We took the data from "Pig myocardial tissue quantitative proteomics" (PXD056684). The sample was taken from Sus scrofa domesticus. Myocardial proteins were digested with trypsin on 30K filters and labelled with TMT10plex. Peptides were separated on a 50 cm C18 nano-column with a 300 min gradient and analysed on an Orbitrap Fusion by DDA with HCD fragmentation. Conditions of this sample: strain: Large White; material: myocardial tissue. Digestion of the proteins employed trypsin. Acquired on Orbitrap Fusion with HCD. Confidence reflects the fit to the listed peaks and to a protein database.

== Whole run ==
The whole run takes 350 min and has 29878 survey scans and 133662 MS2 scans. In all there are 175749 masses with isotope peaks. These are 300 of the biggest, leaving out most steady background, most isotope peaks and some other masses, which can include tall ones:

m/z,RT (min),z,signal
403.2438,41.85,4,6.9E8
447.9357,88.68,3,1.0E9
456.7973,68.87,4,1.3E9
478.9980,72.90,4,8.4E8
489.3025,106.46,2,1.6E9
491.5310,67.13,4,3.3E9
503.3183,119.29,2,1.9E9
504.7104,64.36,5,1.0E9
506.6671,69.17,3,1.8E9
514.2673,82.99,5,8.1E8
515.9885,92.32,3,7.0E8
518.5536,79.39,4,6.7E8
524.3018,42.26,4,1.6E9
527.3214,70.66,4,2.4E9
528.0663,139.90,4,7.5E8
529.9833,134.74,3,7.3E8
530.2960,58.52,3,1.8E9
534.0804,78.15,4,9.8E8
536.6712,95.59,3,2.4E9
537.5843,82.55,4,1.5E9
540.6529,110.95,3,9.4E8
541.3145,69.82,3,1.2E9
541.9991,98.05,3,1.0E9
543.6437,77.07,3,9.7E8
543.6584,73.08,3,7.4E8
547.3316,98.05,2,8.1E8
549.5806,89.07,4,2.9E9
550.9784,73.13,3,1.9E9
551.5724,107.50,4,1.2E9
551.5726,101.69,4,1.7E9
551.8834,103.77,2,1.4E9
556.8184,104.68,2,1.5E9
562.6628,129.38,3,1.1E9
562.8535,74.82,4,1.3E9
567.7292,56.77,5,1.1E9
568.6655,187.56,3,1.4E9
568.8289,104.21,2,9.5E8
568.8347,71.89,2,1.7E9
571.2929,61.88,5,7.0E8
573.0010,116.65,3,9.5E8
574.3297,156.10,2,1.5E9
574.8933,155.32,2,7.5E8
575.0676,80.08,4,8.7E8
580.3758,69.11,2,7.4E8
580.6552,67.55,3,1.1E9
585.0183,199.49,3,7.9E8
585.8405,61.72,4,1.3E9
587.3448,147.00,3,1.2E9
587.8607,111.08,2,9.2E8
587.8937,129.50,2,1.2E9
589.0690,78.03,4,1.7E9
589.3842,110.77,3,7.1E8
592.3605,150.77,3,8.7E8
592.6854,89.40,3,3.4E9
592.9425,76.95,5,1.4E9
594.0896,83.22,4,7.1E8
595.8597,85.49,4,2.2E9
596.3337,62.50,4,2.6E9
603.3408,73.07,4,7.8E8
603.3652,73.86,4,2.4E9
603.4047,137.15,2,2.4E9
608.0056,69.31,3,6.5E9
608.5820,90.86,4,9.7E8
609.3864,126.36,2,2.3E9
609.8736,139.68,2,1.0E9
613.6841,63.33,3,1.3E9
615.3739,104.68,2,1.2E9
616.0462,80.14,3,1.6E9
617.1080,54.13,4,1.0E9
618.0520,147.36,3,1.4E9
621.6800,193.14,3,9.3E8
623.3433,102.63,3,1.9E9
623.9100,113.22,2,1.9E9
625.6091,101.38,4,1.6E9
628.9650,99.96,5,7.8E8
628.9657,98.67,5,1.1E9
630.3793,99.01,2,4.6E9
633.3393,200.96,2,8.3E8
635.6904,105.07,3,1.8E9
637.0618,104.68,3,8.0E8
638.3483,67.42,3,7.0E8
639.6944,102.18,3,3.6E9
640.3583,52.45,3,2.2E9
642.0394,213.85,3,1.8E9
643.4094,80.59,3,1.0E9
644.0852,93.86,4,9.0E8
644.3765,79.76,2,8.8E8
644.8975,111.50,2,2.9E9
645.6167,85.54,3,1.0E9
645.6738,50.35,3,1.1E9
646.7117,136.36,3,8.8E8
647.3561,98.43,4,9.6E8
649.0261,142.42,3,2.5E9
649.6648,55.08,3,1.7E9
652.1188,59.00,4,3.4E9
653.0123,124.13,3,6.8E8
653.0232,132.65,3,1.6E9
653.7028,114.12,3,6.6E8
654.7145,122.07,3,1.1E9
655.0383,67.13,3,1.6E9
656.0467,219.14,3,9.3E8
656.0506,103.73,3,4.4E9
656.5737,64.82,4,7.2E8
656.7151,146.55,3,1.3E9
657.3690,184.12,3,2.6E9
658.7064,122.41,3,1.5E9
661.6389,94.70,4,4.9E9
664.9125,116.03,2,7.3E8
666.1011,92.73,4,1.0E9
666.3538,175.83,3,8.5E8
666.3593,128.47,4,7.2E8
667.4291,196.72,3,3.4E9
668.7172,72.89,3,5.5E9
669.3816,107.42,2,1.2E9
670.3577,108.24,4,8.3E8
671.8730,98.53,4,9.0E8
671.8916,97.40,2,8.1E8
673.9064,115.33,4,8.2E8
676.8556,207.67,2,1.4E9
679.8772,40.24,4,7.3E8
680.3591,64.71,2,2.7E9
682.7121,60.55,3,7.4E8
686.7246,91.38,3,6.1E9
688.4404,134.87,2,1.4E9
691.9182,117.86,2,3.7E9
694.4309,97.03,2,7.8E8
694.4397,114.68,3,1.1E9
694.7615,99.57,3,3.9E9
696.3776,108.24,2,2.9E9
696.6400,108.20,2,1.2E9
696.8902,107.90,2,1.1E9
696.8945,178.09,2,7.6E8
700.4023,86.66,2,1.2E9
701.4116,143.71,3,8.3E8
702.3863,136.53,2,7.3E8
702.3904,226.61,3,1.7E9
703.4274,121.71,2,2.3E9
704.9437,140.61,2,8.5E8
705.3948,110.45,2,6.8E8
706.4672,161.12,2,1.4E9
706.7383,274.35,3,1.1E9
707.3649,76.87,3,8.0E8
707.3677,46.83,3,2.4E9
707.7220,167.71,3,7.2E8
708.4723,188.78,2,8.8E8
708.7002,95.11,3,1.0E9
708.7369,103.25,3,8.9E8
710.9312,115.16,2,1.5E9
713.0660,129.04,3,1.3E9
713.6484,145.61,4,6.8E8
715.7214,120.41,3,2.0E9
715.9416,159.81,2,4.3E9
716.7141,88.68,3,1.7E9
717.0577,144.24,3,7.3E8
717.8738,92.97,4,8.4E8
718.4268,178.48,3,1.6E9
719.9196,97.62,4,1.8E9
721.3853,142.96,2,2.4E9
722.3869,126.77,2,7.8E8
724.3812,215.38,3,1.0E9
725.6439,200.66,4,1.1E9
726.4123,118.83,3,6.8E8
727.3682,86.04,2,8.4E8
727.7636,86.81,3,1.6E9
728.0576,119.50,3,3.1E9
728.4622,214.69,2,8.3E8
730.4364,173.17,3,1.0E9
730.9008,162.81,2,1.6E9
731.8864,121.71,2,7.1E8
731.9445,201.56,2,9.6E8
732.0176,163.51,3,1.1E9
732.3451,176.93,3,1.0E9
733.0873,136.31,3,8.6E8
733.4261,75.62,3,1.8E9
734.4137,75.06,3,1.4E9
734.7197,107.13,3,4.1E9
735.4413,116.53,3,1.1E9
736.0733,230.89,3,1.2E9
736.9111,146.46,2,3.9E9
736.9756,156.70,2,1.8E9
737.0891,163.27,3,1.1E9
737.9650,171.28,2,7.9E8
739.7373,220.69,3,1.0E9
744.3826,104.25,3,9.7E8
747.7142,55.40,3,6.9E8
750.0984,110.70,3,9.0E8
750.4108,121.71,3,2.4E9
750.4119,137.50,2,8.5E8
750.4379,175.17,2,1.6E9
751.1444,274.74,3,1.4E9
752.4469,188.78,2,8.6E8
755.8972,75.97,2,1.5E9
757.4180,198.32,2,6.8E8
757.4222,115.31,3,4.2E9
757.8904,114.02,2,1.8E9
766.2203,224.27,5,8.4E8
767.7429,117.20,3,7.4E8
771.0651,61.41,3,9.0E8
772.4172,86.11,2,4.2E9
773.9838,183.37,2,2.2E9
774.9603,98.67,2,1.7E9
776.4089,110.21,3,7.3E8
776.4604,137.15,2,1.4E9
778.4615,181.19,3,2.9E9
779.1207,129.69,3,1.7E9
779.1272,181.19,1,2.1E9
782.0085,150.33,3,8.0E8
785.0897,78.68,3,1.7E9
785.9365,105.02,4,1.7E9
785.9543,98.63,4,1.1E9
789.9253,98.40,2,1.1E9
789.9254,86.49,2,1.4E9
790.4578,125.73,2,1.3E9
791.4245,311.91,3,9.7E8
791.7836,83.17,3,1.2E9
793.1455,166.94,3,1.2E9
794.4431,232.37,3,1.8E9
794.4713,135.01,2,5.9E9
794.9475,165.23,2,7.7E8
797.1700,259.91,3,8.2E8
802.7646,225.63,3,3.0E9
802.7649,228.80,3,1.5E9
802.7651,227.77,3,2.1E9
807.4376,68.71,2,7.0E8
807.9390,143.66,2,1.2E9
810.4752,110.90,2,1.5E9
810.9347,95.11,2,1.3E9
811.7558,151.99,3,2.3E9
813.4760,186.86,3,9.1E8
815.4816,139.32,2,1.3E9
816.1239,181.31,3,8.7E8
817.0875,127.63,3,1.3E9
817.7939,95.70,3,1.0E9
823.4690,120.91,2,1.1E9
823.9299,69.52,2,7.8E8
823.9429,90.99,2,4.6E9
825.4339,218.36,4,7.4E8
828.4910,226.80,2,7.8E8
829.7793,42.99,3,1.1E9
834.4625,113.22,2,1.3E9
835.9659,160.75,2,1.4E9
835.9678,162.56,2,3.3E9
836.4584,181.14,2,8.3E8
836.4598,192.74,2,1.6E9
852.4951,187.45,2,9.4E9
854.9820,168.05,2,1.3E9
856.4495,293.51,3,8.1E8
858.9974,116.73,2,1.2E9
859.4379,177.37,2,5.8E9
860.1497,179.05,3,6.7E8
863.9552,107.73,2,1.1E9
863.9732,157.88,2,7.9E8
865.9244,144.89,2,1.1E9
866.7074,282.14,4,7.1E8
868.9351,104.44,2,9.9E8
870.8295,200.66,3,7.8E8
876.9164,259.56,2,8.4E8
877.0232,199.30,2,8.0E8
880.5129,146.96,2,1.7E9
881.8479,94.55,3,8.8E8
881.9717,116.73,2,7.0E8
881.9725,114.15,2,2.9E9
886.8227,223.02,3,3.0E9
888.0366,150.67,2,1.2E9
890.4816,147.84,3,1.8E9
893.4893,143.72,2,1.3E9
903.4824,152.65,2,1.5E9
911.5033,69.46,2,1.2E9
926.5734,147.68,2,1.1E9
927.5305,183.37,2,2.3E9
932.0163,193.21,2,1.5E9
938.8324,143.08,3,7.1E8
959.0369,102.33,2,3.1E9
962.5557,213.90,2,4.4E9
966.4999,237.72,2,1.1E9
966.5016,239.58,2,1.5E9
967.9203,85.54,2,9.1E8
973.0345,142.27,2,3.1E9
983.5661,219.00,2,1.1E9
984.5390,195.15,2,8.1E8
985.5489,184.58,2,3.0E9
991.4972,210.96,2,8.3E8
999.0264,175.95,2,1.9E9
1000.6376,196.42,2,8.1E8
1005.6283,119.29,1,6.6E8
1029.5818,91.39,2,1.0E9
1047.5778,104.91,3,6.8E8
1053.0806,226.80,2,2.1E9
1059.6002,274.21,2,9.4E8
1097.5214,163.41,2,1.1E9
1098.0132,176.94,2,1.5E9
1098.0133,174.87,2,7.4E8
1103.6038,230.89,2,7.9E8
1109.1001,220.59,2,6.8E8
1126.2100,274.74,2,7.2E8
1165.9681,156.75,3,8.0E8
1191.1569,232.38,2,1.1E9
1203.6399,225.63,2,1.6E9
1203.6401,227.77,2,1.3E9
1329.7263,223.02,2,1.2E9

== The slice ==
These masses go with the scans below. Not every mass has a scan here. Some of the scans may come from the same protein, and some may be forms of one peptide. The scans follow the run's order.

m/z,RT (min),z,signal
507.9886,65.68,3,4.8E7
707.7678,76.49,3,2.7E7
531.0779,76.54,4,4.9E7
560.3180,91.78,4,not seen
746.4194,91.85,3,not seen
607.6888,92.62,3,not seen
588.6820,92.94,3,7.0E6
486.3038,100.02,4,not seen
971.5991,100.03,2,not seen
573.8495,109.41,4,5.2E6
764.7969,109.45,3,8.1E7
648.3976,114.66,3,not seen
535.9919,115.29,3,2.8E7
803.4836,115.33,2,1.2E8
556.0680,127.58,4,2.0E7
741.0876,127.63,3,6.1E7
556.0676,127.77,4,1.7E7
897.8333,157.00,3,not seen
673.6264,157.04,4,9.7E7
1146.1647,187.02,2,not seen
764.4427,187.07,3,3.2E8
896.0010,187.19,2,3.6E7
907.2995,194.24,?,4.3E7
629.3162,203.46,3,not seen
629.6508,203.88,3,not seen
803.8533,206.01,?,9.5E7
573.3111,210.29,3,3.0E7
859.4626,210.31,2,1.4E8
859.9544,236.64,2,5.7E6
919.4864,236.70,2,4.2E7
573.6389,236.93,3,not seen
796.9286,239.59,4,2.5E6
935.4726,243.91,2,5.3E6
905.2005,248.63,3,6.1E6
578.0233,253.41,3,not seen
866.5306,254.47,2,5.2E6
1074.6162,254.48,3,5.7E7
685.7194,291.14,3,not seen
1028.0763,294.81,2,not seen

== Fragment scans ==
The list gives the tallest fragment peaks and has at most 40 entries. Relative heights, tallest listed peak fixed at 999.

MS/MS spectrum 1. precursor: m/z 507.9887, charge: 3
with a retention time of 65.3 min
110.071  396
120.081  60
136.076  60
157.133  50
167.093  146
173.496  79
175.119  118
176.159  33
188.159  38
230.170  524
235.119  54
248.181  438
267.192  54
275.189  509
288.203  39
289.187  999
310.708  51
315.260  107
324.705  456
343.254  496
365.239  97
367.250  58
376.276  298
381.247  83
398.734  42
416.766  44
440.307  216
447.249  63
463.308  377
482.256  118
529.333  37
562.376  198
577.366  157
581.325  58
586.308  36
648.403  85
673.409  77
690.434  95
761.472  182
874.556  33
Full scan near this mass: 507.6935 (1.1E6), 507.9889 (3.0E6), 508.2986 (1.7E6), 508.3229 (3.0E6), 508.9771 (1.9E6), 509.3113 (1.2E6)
Ions assigned:
y1+ +K(tmt): 376.276
y2+ +S: 463.308
y3+ +V: 562.376
y4+ +Q: 690.434
y6+ +IA: 874.556
b1+ +(tmt)-I: 343.254
b2+ +P: 440.307
b3+ +H: 577.366
b3++: 289.187
b4+ +A: 648.403
b4++: 324.705
b5++ +I: 381.247
b6++ +A: 416.766
y4-NH3+: 673.409
a1+: 315.260
internal PH: 235.119
imm. H: 110.071
intact tag: 230.170
Best hit: (tmt)-IPHAIAQVSK(tmt), probability 99%

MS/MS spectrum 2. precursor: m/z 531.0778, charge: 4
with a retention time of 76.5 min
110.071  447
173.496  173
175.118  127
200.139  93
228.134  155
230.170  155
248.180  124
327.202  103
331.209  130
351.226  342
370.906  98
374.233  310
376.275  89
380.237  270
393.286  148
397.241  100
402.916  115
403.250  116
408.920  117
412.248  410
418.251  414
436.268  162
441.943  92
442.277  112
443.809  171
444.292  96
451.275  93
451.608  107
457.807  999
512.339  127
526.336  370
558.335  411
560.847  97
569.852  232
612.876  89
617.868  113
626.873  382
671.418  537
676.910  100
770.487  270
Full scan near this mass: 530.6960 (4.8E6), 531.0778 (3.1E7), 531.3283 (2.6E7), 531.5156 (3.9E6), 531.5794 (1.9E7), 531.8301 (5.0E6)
Ions assigned:
y1+ +R: 175.118
y3+ +VG: 331.209
y4+ +L: 444.292
y5+ +N: 558.335
y6+ +I: 671.418
y7+ +V: 770.487
b3++ +(tmt)-K(tmt)VV: 393.286
b4++ +E: 457.807
b5++ +H: 526.336
b5+++: 351.226
b6++ +S: 569.852
b6+++: 380.237
b7++ +N: 626.873
b7+++: 418.251
b8+++ +V: 451.275
b6-H2O++: 560.847
b7-H2O++: 617.868
internal IN-CO: 200.139
internal IN: 228.134
internal VIN: 327.202
imm. H: 110.071
intact tag: 230.170
b8+++ isotope: 451.608
Best hit: (tmt)-K(tmt)VVEHSNVVINLVGR, probability 99%

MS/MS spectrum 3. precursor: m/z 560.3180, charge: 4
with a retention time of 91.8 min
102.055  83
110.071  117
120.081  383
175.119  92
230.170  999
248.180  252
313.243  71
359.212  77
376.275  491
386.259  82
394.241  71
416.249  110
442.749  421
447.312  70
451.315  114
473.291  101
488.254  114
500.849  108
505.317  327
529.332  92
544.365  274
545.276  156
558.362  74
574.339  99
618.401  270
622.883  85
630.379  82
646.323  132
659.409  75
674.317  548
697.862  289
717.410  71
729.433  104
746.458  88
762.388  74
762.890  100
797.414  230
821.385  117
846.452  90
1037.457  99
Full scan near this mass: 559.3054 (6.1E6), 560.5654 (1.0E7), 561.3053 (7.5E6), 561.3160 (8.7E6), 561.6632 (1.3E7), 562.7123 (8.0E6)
Ions assigned:
y1+ +K(tmt): 376.275
y2+ +A: 447.312
y3+ +P: 544.365
y4++ +K(tmt): 451.315
y5++ +V: 500.849
y6++ +D: 558.362
y7++ +E: 622.883
b1+ +(tmt)-W: 416.249
b2+ +L: 529.332
b3+ +T: 630.379
b4+ +S: 717.410
b5+ +E: 846.452
imm. E: 102.055
intact tag: 230.170
Best hit: (tmt)-WLTSEM(ox)EDVK(tmt)PAK(tmt) via the M+1 peak, probability 99%

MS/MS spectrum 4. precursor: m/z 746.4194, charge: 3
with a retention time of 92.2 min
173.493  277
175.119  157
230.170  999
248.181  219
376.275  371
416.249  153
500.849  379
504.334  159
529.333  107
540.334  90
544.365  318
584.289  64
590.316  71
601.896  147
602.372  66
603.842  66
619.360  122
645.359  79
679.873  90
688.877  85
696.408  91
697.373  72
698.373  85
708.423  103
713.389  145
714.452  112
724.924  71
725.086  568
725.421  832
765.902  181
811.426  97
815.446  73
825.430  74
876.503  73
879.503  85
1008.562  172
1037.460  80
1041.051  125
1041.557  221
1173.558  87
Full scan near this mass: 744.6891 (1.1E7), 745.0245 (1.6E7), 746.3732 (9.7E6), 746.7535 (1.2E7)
Ions assigned:
y1+ +K(tmt): 376.275
y3+ +PA: 544.365
y5++ +VK(tmt): 500.849
y8++ +M(ox)ED: 696.408
b1+ +(tmt)-W: 416.249
b2+ +L: 529.333
b8-CH4SO+: 1173.558
precursor-CH4SO+++: 725.086
intact tag: 230.170
precursor-CH4SO+++ isotope: 725.421
Best hit: (tmt)-WLTSEM(ox)EDVK(tmt)PAK(tmt), probability 99%

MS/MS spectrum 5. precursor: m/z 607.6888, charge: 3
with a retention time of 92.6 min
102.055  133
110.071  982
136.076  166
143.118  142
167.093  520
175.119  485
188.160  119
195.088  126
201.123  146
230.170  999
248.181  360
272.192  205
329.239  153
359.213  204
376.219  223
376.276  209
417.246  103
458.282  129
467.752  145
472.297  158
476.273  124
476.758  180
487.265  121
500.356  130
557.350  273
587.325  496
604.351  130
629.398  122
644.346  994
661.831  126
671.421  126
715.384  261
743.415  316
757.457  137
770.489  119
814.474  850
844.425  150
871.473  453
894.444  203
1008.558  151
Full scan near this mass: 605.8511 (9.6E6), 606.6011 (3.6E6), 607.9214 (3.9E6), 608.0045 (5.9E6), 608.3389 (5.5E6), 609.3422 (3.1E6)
Against scan 2, the neutral mass is about 300.24 Da lighter. Shared peaks include scan 2's y1+, y6+ and y7+. Moved by the same mass, divided by the ion's charge: scan 2's b5++ to 376.219 (b4++ here), b7++ to 476.758 (b6++ here).
Ions assigned:
y1+ +R: 175.119
y6+: 671.421
y7+ +V: 770.489
b1+ +(tmt)-V: 329.239
b3+ +VE: 557.350
b4++ +H(cam): 376.219
b6++ +SN: 476.758
b6-H2O++: 467.752
imm. E: 102.055
imm. H: 110.071
intact tag: 230.170
Best hit: (tmt)-VVEH(cam)SNVVINLVGR, probability 75%

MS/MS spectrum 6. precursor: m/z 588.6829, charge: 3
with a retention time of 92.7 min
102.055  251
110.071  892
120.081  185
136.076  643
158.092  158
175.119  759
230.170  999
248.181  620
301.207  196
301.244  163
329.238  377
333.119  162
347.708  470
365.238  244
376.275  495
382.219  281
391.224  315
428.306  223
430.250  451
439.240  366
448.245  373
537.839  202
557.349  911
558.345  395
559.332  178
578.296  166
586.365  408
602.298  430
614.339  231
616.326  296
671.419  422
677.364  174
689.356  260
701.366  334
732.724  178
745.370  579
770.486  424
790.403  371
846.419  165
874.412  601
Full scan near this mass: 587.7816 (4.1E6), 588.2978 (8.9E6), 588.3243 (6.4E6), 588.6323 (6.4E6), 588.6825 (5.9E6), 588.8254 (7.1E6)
Relative to scan 2, this peptide measures about 357.26 Da lighter. The peaks in common include that scan's y1+, y6+ and y7+. Shifted by that mass, divided by the ion's charge: that scan's b5++ to 347.708 (b4++ here), b6++ to 391.224 (b5++ here), b7++ to 448.245 (b6++ here).
Ions assigned:
y1+ +R: 175.119
y6+: 671.419
y7+ +V: 770.486
b1+ +(tmt)-V: 329.238
b2+ +V: 428.306
b3+ +E: 557.349
b4++ +H: 347.708
b5++ +S: 391.224
b6++ +N: 448.245
y1-NH3+: 158.092
b5-H2O++: 382.219
b6-H2O++: 439.240
a1+: 301.244
imm. E: 102.055
imm. H: 110.071
intact tag: 230.170
Best hit: (tmt)-VVEHSNVVINLVGR, probability 99%
Further peaks fit a co-eluting peptide: (tmt)-AEWEEVTNTAVER, charge 3, m/z 588.30; its peaks: b2+ 430.250, b3+ 616.326, y6+ 689.356, b4+ 745.370, y7+ 790.403, b5+ 874.412

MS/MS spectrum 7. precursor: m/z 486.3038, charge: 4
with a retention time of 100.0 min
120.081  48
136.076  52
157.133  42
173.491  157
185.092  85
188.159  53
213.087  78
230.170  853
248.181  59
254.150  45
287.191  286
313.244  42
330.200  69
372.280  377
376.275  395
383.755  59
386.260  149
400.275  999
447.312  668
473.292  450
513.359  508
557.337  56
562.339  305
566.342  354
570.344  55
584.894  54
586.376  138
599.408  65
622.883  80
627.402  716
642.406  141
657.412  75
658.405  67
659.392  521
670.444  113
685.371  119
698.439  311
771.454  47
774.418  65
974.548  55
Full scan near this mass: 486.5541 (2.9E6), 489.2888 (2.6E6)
Ions assigned:
y1+ +K(tmt): 376.275
y2+ +A: 447.312
y3+ +D: 562.339
y4+ +P: 659.392
y4++: 330.200
y5+ +D: 774.418
y6++ +K(tmt): 566.342
y7++ +I: 622.883
y8++ +A: 658.405
b1+ +(tmt)-G: 287.191
b2+ +I: 400.275
b3+ +I: 513.359
b4+ +N: 627.402
b5+ +A: 698.439
b7++ +IK(tmt): 584.894
b8++ +D: 642.406
y6-H2O++: 557.337
a2+: 372.280
a4+: 599.408
a5+: 670.444
internal DP-CO: 185.092
internal DP: 213.087
internal K(tmt)D: 473.292
internal K(tmt)DP: 570.344
internal IK(tmt)D: 586.376
internal AIK(tmt)D: 657.412
internal K(tmt)DPD: 685.371
intact tag: 230.170
Best hit: (tmt)-GIINAIK(tmt)DPDAK(tmt), probability 99%

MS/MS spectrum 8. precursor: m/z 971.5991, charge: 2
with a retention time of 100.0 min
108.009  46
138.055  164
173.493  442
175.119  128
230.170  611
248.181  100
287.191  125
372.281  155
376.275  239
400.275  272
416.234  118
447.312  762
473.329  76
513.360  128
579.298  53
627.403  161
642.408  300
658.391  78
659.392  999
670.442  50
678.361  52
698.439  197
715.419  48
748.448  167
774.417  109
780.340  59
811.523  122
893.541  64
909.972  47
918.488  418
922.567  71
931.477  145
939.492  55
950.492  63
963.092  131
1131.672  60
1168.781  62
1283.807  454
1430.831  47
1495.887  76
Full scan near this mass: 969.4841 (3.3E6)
The same neutral mass as scan 7, in a different charge state and at about the same time. Shared peaks include scan 7's b3+, b4+, b5+, b8++, y1+, y2+, y4+ and y5+.
Ions assigned:
y1+ +K(tmt): 376.275
y2+ +A: 447.312
y4+ +PD: 659.392
y5+ +D: 774.417
y6+ +K(tmt): 1131.672
y9++ +NAI: 715.419
b1+ +(tmt)-G: 287.191
b2+ +I: 400.275
b3+ +I: 513.360
b4+ +N: 627.403
b5+ +A: 698.439
b6+ +I: 811.523
b7+ +K(tmt): 1168.781
b8+ +D: 1283.807
b8++: 642.408
b10+ +PD: 1495.887
b10++: 748.448
a2+: 372.281
a5+: 670.442
precursor-NH3++: 963.092
intact tag: 230.170
Best hit: (tmt)-GIINAIK(tmt)DPDAK(tmt), probability 99%

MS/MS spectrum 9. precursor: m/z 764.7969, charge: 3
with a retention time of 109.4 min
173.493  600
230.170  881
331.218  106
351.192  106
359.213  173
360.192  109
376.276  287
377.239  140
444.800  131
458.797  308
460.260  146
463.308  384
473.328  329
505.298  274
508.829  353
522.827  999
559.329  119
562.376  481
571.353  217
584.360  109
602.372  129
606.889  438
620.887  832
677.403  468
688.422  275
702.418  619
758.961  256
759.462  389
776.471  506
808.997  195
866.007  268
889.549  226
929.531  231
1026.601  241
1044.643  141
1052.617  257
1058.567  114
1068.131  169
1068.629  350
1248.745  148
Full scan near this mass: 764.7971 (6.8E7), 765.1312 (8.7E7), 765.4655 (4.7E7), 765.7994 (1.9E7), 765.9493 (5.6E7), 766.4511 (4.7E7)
Ions assigned:
y1+ +K(tmt): 376.276
y2+ +S: 463.308
y3+ +V: 562.376
y4+ +D: 677.403
y5+ +V: 776.471
y6+ +I: 889.549
y7+ +Y: 1052.617
y9+ +PV: 1248.745
b1+ +(tmt)-E: 359.213
b2+ +T: 460.260
b3+ +V: 559.329
b4++ +K(tmt): 458.797
b5+ +Q: 1044.643
b5++: 522.827
b6++ +P: 571.353
b7++ +V: 620.887
b8++ +Y: 702.418
b9++ +I: 758.961
b11++ +VD: 866.007
a1+: 331.218
internal PVY: 360.192
intact tag: 230.170
b9++ isotope: 759.462
Best hit: (tmt)-ETVK(tmt)QPVYIVDVSK(tmt), probability 99%

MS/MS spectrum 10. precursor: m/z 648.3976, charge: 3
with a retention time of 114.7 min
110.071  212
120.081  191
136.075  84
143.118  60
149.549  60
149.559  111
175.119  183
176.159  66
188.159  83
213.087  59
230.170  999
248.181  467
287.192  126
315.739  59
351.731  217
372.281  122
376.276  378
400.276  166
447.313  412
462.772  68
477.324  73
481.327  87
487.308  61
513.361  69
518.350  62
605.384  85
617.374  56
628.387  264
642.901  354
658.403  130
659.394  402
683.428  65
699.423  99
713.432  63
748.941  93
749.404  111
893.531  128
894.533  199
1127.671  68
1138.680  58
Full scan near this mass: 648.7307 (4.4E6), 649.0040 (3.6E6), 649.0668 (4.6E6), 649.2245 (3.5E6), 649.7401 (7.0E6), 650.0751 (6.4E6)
Compared with scan 7, this peptide measures about 0.98 Da heavier. The peaks in common include scan 7's b1+, b2+, b3+, y1+, y2+, y4+ and y8++. Shifted by that mass, divided by the ion's charge: scan 7's b4+ to 628.387, b5+ to 699.423, b8++ to 642.901.
Ions assigned:
y1+ +K(tmt): 376.276
y2+ +A: 447.313
y4+ +PD: 659.394
y8++: 658.403
b1+ +(tmt)-G: 287.192
b2+ +I: 400.276
b3+ +I: 513.361
b4+ +N(deam): 628.387
b5+ +A: 699.423
b8++ +IK(tmt)D: 642.901
b10++ +PD: 748.941
a2+: 372.281
internal IK(tmt)DP: 683.428
intact tag: 230.170
Best hit: (tmt)-GIIN(deam)AIK(tmt)DPDAK(tmt), probability 99%

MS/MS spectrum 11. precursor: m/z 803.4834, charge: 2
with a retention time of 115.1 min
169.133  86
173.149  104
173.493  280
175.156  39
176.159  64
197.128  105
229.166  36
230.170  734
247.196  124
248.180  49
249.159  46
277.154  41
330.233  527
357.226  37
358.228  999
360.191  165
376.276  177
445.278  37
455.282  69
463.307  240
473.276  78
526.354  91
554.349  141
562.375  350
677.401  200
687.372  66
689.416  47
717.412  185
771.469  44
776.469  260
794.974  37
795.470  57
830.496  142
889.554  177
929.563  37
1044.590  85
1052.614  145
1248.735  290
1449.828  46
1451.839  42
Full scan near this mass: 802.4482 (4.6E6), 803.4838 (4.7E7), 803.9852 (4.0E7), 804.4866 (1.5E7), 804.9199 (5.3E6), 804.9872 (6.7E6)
Against scan 9, the neutral mass is about 686.42 Da lighter. Shared peaks include scan 9's y1+, y2+, y3+, y4+, y5+, y6+, y7+ and y9+. Shifted by that mass: scan 9's b5+ to 358.228 (b1+ here).
Ions assigned:
y1+ +K(tmt): 376.276
y2+ +S: 463.307
y3+ +V: 562.375
y4+ +D: 677.401
y5+ +V: 776.469
y6+ +I: 889.554
y6++: 445.278
y7+ +Y: 1052.614
y9+ +PV: 1248.735
b1+ +(tmt)-Q: 358.228
b2+ +P: 455.282
b3+ +V: 554.349
b4+ +Y: 717.412
b5+ +I: 830.496
b6+ +V: 929.563
b7+ +D: 1044.590
a1+: 330.233
a3+: 526.354
a4+: 689.416
precursor-NH3++: 794.974
internal PV-CO: 169.133
internal PV: 197.128
internal YI-CO: 249.159
internal YI: 277.154
internal PVY: 360.191
internal PVYI: 473.276
internal PVYIVD: 687.372
intact tag: 230.170
precursor-NH3++ isotope: 795.470
Best hit: (tmt)-QPVYIVDVSK(tmt), probability 99%

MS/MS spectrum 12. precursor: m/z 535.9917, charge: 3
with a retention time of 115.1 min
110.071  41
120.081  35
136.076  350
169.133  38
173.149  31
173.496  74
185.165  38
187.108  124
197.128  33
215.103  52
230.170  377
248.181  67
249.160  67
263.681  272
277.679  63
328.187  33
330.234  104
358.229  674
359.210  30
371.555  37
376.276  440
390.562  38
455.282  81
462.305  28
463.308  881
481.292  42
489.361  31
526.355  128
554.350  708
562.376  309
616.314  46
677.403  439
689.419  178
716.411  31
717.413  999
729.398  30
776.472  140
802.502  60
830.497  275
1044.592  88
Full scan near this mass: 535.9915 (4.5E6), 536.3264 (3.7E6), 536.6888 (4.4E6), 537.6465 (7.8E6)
The same neutral mass as scan 11, in a different charge state and at about the same time. Shared peaks include that scan's b4+, b5+, b7+, y1+, y2+, y3+, y4+ and y5+.
Ions assigned:
y1+ +K(tmt): 376.276
y2+ +S: 463.308
y3+ +V: 562.376
y4+ +D: 677.403
y5+ +V: 776.472
b1+ +(tmt)-Q: 358.229
b2+ +P: 455.282
b3+ +V: 554.350
b4+ +Y: 717.413
b5+ +I: 830.497
b7+ +VD: 1044.592
a1+: 330.234
a3+: 526.355
a4+: 689.419
a5+: 802.502
internal PV-CO: 169.133
internal VS: 187.108
internal PV: 197.128
internal VD: 215.103
internal IVD: 328.187
imm. Y: 136.076
intact tag: 230.170
Best hit: (tmt)-QPVYIVDVSK(tmt), probability 99%

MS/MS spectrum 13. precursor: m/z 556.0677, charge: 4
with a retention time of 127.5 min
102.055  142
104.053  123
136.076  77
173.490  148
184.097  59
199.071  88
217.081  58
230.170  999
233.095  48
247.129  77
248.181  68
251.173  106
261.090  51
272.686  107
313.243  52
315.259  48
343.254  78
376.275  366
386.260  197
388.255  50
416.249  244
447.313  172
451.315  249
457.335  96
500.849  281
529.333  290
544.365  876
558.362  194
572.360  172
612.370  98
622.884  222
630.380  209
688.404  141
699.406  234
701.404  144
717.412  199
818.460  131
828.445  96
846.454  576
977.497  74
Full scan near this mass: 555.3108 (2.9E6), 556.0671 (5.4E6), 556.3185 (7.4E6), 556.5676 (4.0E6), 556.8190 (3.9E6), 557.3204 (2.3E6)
Compared with scan 4, the neutral mass is about 15.99 Da lighter. The peaks in common include scan 4's b1+, b2+, y1+, y3+ and y5++. Moved by the same mass, divided by the ion's charge: scan 4's y8++ to 688.404.
Ions assigned:
y1+ +K(tmt): 376.275
y2+ +A: 447.313
y3+ +P: 544.365
y3++: 272.686
y4++ +K(tmt): 451.315
y5++ +V: 500.849
y6++ +D: 558.362
y7++ +E: 622.884
y8++ +M: 688.404
b1+ +(tmt)-W: 416.249
b2+ +L: 529.333
b3+ +T: 630.380
b4+ +S: 717.412
b5+ +E: 846.454
b6+ +M: 977.497
b3-H2O+: 612.370
b4-H2O+: 699.406
b5-H2O+: 828.445
a1+: 388.255
a5+: 818.460
internal SE-H2O: 199.071
internal SE: 217.081
internal EM-CO: 233.095
internal EM: 261.090
internal VK(tmt): 457.335
internal DVK(tmt): 572.360
internal EDVK(tmt): 701.404
imm. E: 102.055
imm. M: 104.053
intact tag: 230.170
Best hit: (tmt)-WLTSEMEDVK(tmt)PAK(tmt), probability 99%

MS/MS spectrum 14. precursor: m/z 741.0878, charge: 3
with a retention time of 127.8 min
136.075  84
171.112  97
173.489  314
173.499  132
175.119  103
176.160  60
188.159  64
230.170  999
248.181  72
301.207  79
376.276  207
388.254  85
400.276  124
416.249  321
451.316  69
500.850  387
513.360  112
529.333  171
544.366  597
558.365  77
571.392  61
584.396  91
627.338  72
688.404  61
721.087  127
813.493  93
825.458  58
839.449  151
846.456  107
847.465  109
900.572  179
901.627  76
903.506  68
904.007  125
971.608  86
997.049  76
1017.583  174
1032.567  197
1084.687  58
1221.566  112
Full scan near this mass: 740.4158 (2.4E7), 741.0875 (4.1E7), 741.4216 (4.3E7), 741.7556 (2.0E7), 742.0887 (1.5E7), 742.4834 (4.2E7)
The same neutral mass as scan 13, at another charge and at about the same time. Recurring here: that scan's b2+, b5+, y1+, y3+, y4++, y5++, y6++ and y8++.
Ions assigned:
y1+ +K(tmt): 376.276
y3+ +PA: 544.366
y4+ +K(tmt): 901.627
y4++: 451.316
y5++ +V: 500.850
y6++ +D: 558.365
y8++ +ME: 688.404
y12++: 903.506
b1+ +(tmt)-W: 416.249
b2+ +L: 529.333
b5+ +TSE: 846.456
b8+ +MED: 1221.566
b10++ +VK(tmt): 839.449
a1+: 388.254
intact tag: 230.170
b5+ isotope: 847.465
y12++ isotope: 904.007
Best hit: (tmt)-WLTSEMEDVK(tmt)PAK(tmt), probability 99%

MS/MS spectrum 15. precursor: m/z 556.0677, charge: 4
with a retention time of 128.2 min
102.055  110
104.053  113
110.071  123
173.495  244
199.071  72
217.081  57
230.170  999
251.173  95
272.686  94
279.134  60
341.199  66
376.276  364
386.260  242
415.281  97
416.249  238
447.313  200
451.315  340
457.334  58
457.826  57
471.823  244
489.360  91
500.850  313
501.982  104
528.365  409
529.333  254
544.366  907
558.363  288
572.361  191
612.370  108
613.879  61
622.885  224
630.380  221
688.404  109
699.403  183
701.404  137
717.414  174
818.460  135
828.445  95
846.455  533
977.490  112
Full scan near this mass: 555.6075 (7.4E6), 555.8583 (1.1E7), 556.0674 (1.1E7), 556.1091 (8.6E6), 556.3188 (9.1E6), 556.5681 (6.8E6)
The same precursor as scan 13. Recurring here: scan 13's y2+, y3+, y3++, y4++, y5++, y6++, y7++ and y8++.
Ions assigned:
y1+ +K(tmt): 376.276
y2+ +A: 447.313
y3+ +P: 544.366
y3++: 272.686
y4++ +K(tmt): 451.315
y5++ +V: 500.850
y6++ +D: 558.363
y7++ +E: 622.885
y8++ +M: 688.404
b1+ +(tmt)-W: 416.249
b2+ +L: 529.333
b3+ +T: 630.380
b4+ +S: 717.414
b5+ +E: 846.455
b6+ +M: 977.490
y7-H2O++: 613.879
b3-H2O+: 612.370
b4-H2O+: 699.403
b5-H2O+: 828.445
a5+: 818.460
internal SE-H2O: 199.071
internal SE: 217.081
internal VK(tmt): 457.334
internal DVK(tmt): 572.361
internal EDVK(tmt): 701.404
imm. E: 102.055
imm. M: 104.053
intact tag: 230.170
Best hit: (tmt)-WLTSEMEDVK(tmt)PAK(tmt), probability 99%

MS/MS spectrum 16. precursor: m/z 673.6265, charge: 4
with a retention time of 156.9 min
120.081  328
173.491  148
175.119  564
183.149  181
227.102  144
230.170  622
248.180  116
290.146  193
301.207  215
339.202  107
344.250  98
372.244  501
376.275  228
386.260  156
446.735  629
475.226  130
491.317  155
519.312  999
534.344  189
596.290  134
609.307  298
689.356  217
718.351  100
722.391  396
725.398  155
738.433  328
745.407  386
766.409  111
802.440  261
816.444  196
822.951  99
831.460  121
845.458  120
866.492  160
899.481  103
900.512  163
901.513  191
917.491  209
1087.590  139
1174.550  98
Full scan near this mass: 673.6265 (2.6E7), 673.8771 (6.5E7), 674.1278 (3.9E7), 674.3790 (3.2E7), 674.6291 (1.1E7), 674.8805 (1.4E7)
Ions assigned:
y1+ +R: 175.119
y2+ +D: 290.146
y7++: 446.735
y10++ +PSD: 596.290
y12++ +IK(tmt): 831.460
b1+ +(tmt)-A: 301.207
b2+ +A: 372.244
b3+ +F: 519.312
b5+ +PE: 745.407
b6+ +A: 816.444
b7+ +T: 917.491
b13++: 900.512
y10-NH3+: 1174.550
y11-NH3++: 766.409
y12-NH3++: 822.951
b7-H2O+: 899.481
a2+: 344.250
a3+: 491.317
internal PE: 227.102
imm. F: 120.081
intact tag: 230.170
Best hit: (tmt)-AAFPEATIIK(tmt)PSDIFGREDR, probability 99%

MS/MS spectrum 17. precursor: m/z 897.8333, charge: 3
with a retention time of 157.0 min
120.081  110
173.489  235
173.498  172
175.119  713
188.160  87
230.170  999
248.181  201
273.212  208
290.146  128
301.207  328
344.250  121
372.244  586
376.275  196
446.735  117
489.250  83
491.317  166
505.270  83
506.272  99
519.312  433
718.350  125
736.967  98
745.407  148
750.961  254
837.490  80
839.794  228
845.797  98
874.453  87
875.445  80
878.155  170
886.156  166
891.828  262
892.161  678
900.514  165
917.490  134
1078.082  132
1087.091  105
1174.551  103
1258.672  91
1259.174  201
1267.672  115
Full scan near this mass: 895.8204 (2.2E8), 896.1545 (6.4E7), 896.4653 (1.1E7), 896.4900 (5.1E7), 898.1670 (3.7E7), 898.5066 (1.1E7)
The same neutral mass as scan 16, at another charge and at about the same time. Recurring here: scan 16's b2+, b3+, b5+, b7+, b13++, y1+, y2+ and y7++.
Ions assigned:
y1+ +R: 175.119
y2+ +D: 290.146
y7++: 446.735
y17++: 1087.091
b1+ +(tmt)-A: 301.207
b2+ +A: 372.244
b3+ +F: 519.312
b5+ +PE: 745.407
b7+ +AT: 917.490
b10++ +IIK(tmt): 750.961
b13++ +PSD: 900.514
y7-H2O+: 874.453
y10-NH3+: 1174.551
y17-H2O++: 1078.082
a1+: 273.212
a2+: 344.250
a3+: 491.317
precursor-H2O+++: 891.828
precursor-NH3+++: 892.161
imm. F: 120.081
intact tag: 230.170
Best hit: (tmt)-AAFPEATIIK(tmt)PSDIFGREDR, probability 90%

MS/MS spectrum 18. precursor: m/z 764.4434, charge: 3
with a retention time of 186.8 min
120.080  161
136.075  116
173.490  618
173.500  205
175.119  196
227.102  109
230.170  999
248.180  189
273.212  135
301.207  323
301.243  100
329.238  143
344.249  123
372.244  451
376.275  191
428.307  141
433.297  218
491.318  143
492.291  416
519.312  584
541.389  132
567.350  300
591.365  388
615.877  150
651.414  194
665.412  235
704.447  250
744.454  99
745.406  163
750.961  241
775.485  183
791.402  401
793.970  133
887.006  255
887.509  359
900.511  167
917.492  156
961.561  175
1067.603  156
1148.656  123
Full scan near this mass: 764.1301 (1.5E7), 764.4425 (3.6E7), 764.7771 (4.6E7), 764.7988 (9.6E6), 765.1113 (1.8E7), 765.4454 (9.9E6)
Compared with scan 16, the neutral mass is about 400.17 Da lighter. The peaks in common include scan 16's b1+, b2+, b3+, b5+, b7+, b13++ and y1+.
Ions assigned:
y1+ +R: 175.119
y4+ +IFG: 492.291
y7+ +PSD: 791.402
y8+ +K(tmt): 1148.656
y14++: 887.006
b1+ +(tmt)-A: 301.207
b2+ +A: 372.244
b3+ +F: 519.312
b5+ +PE: 745.406
b7+ +AT: 917.492
b10++ +IIK(tmt): 750.961
b13++ +PSD: 900.511
a1+: 273.212
a2+: 344.249
a3+: 491.318
internal PE: 227.102
imm. F: 120.080
intact tag: 230.170
y14++ isotope: 887.509
Best hit: (tmt)-AAFPEATIIK(tmt)PSDIFGR, probability 99%

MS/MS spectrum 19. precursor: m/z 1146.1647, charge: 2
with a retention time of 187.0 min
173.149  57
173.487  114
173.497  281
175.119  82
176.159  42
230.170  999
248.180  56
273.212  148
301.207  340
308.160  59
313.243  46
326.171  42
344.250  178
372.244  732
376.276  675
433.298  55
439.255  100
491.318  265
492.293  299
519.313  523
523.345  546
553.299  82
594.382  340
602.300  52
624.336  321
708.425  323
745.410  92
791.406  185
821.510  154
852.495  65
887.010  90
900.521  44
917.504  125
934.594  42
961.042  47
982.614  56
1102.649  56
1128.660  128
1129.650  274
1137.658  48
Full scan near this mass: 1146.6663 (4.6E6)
Same neutral mass as scan 18, in a different charge state and at about the same time. The peaks in common include scan 18's b2+, b3+, b5+, b13++, y1+, y4+, y7+ and y14++.
Ions assigned:
y1+ +R: 175.119
y4+ +IFG: 492.293
y7+ +PSD: 791.406
y14++: 887.010
b1+ +(tmt)-A: 301.207
b2+ +A: 372.244
b3+ +F: 519.313
b5+ +PE: 745.410
b13++: 900.521
a1+: 273.212
a2+: 344.250
a3+: 491.318
precursor-NH3++: 1137.658
intact tag: 230.170
Best hit: (tmt)-AAFPEATIIK(tmt)PSDIFGR, probability 99%

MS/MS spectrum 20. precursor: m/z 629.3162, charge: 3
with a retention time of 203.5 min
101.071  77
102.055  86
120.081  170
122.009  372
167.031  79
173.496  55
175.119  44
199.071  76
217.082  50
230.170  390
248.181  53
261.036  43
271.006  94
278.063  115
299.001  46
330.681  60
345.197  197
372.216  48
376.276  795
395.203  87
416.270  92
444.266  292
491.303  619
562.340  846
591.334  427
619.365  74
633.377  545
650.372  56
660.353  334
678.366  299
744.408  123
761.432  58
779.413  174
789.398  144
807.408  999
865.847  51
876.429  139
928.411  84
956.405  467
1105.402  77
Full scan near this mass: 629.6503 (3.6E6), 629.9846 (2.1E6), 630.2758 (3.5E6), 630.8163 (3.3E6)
Ions assigned:
y1+ +R: 175.119
y5+: 660.353
y5++: 330.681
y6+ +E: 789.398
y6++: 395.203
b3+ +(tmt)-LFE: 619.365
imm. E: 102.055
imm. F: 120.081
Best hit: (tmt)-LFEM(ox)SPFEPWTTR, probability 90%

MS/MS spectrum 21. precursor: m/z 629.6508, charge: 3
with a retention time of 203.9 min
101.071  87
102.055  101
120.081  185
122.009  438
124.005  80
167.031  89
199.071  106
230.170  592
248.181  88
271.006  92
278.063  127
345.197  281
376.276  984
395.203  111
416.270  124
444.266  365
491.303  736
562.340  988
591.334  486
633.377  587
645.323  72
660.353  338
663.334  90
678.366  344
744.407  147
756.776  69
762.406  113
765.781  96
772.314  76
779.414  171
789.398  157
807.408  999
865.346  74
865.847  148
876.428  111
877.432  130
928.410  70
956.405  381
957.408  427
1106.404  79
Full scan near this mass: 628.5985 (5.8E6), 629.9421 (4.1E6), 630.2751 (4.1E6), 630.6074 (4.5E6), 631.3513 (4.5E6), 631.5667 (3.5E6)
Ions assigned: -
Best hit: no reliable match

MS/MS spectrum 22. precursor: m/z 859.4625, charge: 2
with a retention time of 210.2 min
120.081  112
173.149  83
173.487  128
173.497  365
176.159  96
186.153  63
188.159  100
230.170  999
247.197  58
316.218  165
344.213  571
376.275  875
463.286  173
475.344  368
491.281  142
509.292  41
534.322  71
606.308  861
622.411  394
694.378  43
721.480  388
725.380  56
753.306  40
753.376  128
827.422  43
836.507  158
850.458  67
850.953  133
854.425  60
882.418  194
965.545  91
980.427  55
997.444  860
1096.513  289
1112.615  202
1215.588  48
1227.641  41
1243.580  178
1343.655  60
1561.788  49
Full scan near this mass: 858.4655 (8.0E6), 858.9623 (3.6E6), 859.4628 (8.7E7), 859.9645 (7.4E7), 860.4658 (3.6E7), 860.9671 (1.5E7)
Ions assigned:
y1+ +K(tmt): 376.275
y2+ +V: 475.344
y3+ +F: 622.411
y4+ +V: 721.480
y5+ +D: 836.507
y6+ +E: 965.545
y7+ +F: 1112.615
y8+ +D: 1227.641
b1+ +(tmt)-N: 344.213
b2+ +F: 491.281
b3+ +D: 606.308
b4+ +F: 753.376
b5+ +E: 882.418
b6+ +D: 997.444
b7+ +V: 1096.513
b8+ +F: 1243.580
b6-NH3+: 980.427
a1+: 316.218
a2+: 463.286
a4+: 725.380
a5+: 854.425
a8+: 1215.588
precursor-H2O++: 850.458
precursor-NH3++: 850.953
imm. F: 120.081
intact tag: 230.170
Best hit: (tmt)-NFDFEDVFVK(tmt), probability 99%

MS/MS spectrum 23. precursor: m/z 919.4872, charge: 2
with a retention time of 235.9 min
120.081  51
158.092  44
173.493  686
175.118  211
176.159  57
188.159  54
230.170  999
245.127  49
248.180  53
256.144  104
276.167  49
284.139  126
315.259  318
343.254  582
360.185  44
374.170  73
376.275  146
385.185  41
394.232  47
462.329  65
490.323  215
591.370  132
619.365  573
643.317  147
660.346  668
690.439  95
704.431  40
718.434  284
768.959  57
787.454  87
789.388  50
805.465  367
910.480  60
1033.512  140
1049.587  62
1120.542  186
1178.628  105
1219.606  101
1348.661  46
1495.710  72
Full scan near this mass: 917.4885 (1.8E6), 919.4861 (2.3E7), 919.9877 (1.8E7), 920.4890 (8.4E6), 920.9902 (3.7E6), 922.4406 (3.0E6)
Ions assigned:
y1+ +R: 175.118
y2+ +T: 276.167
y5+ +PWT: 660.346
y6+ +E: 789.388
y8+ +PF: 1033.512
y9+ +S: 1120.542
y10+ +V: 1219.606
y11+ +E: 1348.661
y12+ +F: 1495.710
b1+ +(tmt)-L: 343.254
b2+ +F: 490.323
b3+ +E: 619.365
b4+ +V: 718.434
b5+ +S: 805.465
b7+ +PF: 1049.587
b8+ +E: 1178.628
y1-NH3+: 158.092
y3-NH3+: 360.185
y5-NH3+: 643.317
b5-H2O+: 787.454
a1+: 315.259
a2+: 462.329
a3+: 591.370
a4+: 690.439
precursor-H2O++: 910.480
internal PF: 245.127
internal PW-CO: 256.144
internal PW: 284.139
internal PFE: 374.170
internal PWT: 385.185
imm. F: 120.081
intact tag: 230.170
Best hit: (tmt)-LFEVSPFEPWTTR, probability 99%

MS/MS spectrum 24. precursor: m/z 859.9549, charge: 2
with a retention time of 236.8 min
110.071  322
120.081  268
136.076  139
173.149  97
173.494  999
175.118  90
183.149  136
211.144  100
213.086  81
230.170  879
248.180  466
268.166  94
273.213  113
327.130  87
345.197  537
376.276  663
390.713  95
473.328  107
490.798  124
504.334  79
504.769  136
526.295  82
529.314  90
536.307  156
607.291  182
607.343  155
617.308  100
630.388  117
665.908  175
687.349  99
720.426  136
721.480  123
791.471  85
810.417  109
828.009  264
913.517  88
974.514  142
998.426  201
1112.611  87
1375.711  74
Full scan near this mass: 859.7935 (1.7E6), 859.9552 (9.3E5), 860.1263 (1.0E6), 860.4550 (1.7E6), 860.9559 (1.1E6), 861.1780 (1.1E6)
Against scan 22, the neutral mass is about 0.98 Da heavier. Shared peaks include that scan's y1+, y4+ and y7+. Moved by the same mass: that scan's b1+ to 345.197, b3+ to 607.291, b6+ to 998.426.
Ions assigned:
y1+ +K(tmt): 376.276
y4+ +VFV: 721.480
y7+ +FED: 1112.611
b1+ +(tmt)-N(deam): 345.197
b3+ +FD: 607.291
b6+ +FED: 998.426
imm. F: 120.081
intact tag: 230.170
Best hit: (tmt)-N(deam)FDFEDVFVK(tmt), probability 55%

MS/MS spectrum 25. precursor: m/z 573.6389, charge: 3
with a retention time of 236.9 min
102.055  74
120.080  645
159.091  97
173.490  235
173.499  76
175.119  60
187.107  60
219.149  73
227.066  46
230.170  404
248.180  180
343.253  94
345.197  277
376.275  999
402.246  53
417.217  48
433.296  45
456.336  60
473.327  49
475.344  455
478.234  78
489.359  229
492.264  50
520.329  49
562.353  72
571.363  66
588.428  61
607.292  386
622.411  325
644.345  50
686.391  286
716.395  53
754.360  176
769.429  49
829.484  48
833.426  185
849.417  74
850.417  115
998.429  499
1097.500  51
Compared with scan 22, this peptide measures about 0.98 Da heavier. The peaks in common include scan 22's y1+, y2+ and y3+. Moved by the same mass: that scan's b1+ to 345.197, b2+ to 492.264, b3+ to 607.292, b4+ to 754.360, b6+ to 998.429.
Ions assigned:
y1+ +K(tmt): 376.275
y2+ +V: 475.344
y3+ +F: 622.411
b1+ +(tmt)-N(deam): 345.197
b2+ +F: 492.264
b3+ +D: 607.292
b4+ +F: 754.360
b6+ +ED: 998.429
b7+ +V: 1097.500
imm. E: 102.055
imm. F: 120.080
intact tag: 230.170
Best hit: (tmt)-N(deam)FDFEDVFVK(tmt), probability 99%

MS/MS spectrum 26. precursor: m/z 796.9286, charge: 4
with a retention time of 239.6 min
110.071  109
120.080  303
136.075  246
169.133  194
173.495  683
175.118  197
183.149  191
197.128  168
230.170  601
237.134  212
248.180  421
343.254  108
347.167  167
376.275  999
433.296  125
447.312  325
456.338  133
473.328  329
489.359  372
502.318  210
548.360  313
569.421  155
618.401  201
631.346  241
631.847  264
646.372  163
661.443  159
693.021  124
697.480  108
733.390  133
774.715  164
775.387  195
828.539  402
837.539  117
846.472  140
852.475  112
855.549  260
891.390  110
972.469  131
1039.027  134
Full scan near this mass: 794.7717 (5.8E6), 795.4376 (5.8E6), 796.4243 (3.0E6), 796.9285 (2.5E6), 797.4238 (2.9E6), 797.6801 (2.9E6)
Ions assigned:
y1+ +K(tmt): 376.275
y2+ +L: 489.359
y3+ +E: 618.401
y5+ +PL: 828.539
b2+ +VH: 237.134
b18++: 972.469
imm. H: 110.071
intact tag: 230.170
Best hit: VHMSDMTLPHLPGLEDLGIQATPLELK(tmt), probability 60%

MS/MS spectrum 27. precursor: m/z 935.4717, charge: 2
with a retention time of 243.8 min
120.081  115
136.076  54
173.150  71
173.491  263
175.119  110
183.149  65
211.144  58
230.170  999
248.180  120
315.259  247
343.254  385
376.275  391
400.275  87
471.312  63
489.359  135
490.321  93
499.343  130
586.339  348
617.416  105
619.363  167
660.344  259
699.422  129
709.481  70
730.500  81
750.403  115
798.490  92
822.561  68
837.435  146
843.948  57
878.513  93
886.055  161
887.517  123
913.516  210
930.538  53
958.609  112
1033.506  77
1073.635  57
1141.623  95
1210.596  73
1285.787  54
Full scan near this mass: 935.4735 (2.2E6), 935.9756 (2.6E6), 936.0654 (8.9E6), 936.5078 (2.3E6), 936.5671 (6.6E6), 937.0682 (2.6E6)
Compared with scan 20, this peptide measures about 16.00 Da lighter. Recurring here: that scan's b3+, y1+ and y5+.
Ions assigned:
y1+ +R: 175.119
y5+: 660.344
y8+ +PFE: 1033.506
b1+ +(tmt)-L: 343.254
b2+ +F: 490.321
b3+ +E: 619.363
b4+ +M: 750.403
b5+ +S: 837.435
b8+ +PFE: 1210.596
a1+: 315.259
imm. F: 120.081
intact tag: 230.170
Best hit: (tmt)-LFEMSPFEPWTTR, probability 99%

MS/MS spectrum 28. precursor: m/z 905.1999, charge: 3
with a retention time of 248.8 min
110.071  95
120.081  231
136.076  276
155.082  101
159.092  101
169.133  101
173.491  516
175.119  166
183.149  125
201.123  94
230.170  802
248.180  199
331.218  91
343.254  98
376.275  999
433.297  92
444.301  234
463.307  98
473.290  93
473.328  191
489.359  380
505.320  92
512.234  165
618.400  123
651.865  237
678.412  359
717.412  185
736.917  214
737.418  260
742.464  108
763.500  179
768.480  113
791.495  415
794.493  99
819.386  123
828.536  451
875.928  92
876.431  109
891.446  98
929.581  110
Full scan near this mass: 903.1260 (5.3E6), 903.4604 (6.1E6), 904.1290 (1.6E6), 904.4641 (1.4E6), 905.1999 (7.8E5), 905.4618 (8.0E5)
Ions assigned:
y1+ +K(tmt): 376.275
y2+ +L: 489.359
y3+ +E: 618.400
y5+ +PL: 828.536
y6+ +T: 929.581
b1+ +(tmt)-T: 331.218
b2+ +L: 444.301
b4+ +PH: 678.412
b5+ +L: 791.495
b7++ +PG: 473.290
b10++ +LED: 651.865
b12++ +LG: 736.917
a5+: 763.500
internal PG: 155.082
internal PGLED: 512.234
imm. H: 110.071
intact tag: 230.170
b12++ isotope: 737.418
Best hit: (tmt)-TLPHLPGLEDLGIQATPLELK(tmt), probability 99%

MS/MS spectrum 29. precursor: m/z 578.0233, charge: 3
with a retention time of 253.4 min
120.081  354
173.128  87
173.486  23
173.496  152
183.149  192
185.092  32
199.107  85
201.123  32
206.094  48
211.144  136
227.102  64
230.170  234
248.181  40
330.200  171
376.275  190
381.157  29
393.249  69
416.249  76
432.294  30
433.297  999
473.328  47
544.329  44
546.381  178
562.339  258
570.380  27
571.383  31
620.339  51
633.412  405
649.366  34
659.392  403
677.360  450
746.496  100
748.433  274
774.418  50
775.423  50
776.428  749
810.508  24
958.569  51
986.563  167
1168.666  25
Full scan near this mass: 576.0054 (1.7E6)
Ions assigned:
y1+ +K(tmt): 376.275
y2+ +G: 433.297
y3+ +L: 546.381
y4+ +S: 633.412
y5+ +I: 746.496
b1+ +(tmt)-W: 416.249
b3+ +FG: 620.339
b4+ +G: 677.360
b5+ +V: 776.428
b7+ +PL: 986.563
b9-H2O+: 1168.666
a4+: 649.366
a5+: 748.433
a7+: 958.569
internal IS-CO: 173.128
internal PL-CO: 183.149
internal IS: 201.123
internal PL: 211.144
imm. F: 120.081
intact tag: 230.170
Best hit: (tmt)-WFGGVPLISLGK(tmt), probability 99%

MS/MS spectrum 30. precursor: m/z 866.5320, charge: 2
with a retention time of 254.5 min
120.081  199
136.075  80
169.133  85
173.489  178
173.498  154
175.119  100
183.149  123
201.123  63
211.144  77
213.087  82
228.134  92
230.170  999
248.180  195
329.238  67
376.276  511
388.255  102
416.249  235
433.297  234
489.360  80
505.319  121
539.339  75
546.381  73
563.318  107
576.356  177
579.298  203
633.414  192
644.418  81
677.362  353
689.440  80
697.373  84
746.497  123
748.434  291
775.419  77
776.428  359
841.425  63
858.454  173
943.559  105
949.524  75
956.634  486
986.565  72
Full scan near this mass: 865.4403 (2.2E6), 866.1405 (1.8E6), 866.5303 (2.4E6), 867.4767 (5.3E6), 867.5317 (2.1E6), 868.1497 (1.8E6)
The same neutral mass as scan 29, at another charge. The peaks in common include scan 29's b4+, b5+, b7+, y1+, y2+, y3+, y4+ and y5+.
Ions assigned:
y1+ +K(tmt): 376.276
y2+ +G: 433.297
y3+ +L: 546.381
y4+ +S: 633.414
y5+ +I: 746.497
y7+ +PL: 956.634
b1+ +(tmt)-W: 416.249
b2+ +F: 563.318
b4+ +GG: 677.362
b5+ +V: 776.428
b7+ +PL: 986.565
a1+: 388.255
a5+: 748.434
internal PL-CO: 183.149
internal IS: 201.123
internal PL: 211.144
imm. F: 120.081
intact tag: 230.170
Best hit: (tmt)-WFGGVPLISLGK(tmt), probability 99%

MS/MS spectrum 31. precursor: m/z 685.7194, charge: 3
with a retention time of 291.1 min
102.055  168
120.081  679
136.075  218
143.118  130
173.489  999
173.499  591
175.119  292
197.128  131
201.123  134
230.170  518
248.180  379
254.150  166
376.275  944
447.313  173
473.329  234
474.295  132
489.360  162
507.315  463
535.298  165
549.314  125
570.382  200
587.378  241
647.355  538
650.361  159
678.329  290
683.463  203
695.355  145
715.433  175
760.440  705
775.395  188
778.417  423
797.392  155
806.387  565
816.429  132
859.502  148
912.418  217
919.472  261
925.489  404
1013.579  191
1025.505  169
Ions assigned:
y1+ +R: 175.119
y5+: 549.314
y6+ +T: 650.361
y8+ +GA: 778.417
y9+ +F: 925.489
b5+: 647.355
b6+ +I: 760.440
b7+ +V: 859.502
b9-H2O+: 1013.579
imm. F: 120.081
intact tag: 230.170
Best hit: (tmt)-SSVSGIVATVFGATGFLGR, probability 90%

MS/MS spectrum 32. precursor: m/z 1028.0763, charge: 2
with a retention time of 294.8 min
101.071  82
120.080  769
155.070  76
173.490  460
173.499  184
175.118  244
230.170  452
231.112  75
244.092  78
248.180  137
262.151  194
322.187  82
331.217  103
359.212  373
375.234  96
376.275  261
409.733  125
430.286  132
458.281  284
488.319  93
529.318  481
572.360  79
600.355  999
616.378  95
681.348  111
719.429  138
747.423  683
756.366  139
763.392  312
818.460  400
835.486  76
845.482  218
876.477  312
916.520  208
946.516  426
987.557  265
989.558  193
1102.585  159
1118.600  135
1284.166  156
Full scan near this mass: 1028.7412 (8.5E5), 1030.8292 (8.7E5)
Ions assigned:
y1+ +R: 175.118
imm. F: 120.080
intact tag: 230.170
Best hit: (tmt)-SSVSGIVATVFGATGFLGR, probability 60%; or (tmt)-EVRFLRPEDPARPSR via the M+1 peak, probability 5%
More than one peptide fits the precursor and some of the fragments.

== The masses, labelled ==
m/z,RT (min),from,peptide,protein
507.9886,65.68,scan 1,(tmt)-IPHAIAQVSK(tmt),NDUFA9
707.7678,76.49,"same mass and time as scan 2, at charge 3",(tmt)-K(tmt)VVEHSNVVINLVGR,NDUFA9
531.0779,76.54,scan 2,(tmt)-K(tmt)VVEHSNVVINLVGR,NDUFA9
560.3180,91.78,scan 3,(tmt)-WLTSEM(ox)EDVK(tmt)PAK(tmt) via the M+1 peak,NDUFA9
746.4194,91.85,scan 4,(tmt)-WLTSEM(ox)EDVK(tmt)PAK(tmt),NDUFA9
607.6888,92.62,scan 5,(tmt)-VVEH(cam)SNVVINLVGR (uncertain),"NDUFA9, if the peptide is right"
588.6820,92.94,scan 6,(tmt)-VVEHSNVVINLVGR,NDUFA9
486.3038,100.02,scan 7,(tmt)-GIINAIK(tmt)DPDAK(tmt),NDUFA9
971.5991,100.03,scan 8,(tmt)-GIINAIK(tmt)DPDAK(tmt),NDUFA9
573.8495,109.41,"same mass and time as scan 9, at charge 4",(tmt)-ETVK(tmt)QPVYIVDVSK(tmt),NDUFA9
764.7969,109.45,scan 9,(tmt)-ETVK(tmt)QPVYIVDVSK(tmt),NDUFA9
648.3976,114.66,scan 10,(tmt)-GIIN(deam)AIK(tmt)DPDAK(tmt),NDUFA9
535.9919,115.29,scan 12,(tmt)-QPVYIVDVSK(tmt),NDUFA9
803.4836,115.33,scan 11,(tmt)-QPVYIVDVSK(tmt),NDUFA9
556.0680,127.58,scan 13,(tmt)-WLTSEMEDVK(tmt)PAK(tmt),NDUFA9
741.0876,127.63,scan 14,(tmt)-WLTSEMEDVK(tmt)PAK(tmt),NDUFA9
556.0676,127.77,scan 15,(tmt)-WLTSEMEDVK(tmt)PAK(tmt),NDUFA9
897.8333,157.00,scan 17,(tmt)-AAFPEATIIK(tmt)PSDIFGREDR,NDUFA9
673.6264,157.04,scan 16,(tmt)-AAFPEATIIK(tmt)PSDIFGREDR,NDUFA9
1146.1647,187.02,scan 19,(tmt)-AAFPEATIIK(tmt)PSDIFGR,NDUFA9
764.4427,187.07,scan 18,(tmt)-AAFPEATIIK(tmt)PSDIFGR,NDUFA9
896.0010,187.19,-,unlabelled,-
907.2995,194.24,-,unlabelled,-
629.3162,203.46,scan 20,(tmt)-LFEM(ox)SPFEPWTTR,a variant or close relative of NDUFA9
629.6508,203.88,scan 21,unlabelled,-
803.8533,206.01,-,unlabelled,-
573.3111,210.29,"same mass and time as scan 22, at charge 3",(tmt)-NFDFEDVFVK(tmt),NDUFA9
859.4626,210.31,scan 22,(tmt)-NFDFEDVFVK(tmt),NDUFA9
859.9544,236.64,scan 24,(tmt)-N(deam)FDFEDVFVK(tmt) (uncertain),"NDUFA9, if the peptide is right"
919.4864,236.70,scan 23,(tmt)-LFEVSPFEPWTTR,NDUFA9
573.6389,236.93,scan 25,(tmt)-N(deam)FDFEDVFVK(tmt),NDUFA9
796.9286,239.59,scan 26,VHMSDMTLPHLPGLEDLGIQATPLELK(tmt) (uncertain),"NDUFA9, if the peptide is right"
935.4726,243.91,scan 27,(tmt)-LFEMSPFEPWTTR,a variant or close relative of NDUFA9
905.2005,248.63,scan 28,(tmt)-TLPHLPGLEDLGIQATPLELK(tmt),NDUFA9
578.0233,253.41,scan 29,(tmt)-WFGGVPLISLGK(tmt),NDUFA9
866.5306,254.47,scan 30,(tmt)-WFGGVPLISLGK(tmt),NDUFA9
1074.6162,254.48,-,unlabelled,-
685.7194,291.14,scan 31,(tmt)-SSVSGIVATVFGATGFLGR,NDUFA9
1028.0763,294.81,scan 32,(tmt)-SSVSGIVATVFGATGFLGR (uncertain),"NDUFA9, if the peptide is right"

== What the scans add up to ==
- Scans 1, 2, 3, 4, 6, 7, 8, 9, 10, 11, 12, 13, 14, 15, 16, 17, 18, 19, 20, 22, 23, 25, 27, 28, 29, 30 and 31: 15 peptides of NADH dehydrogenase [ubiquinone] 1 alpha subcomplex subunit 9, mitochondrial (NDUFA9, A0A287AE88) or of its close relatives. Scans 5, 24, 26 and 32 may belong here too.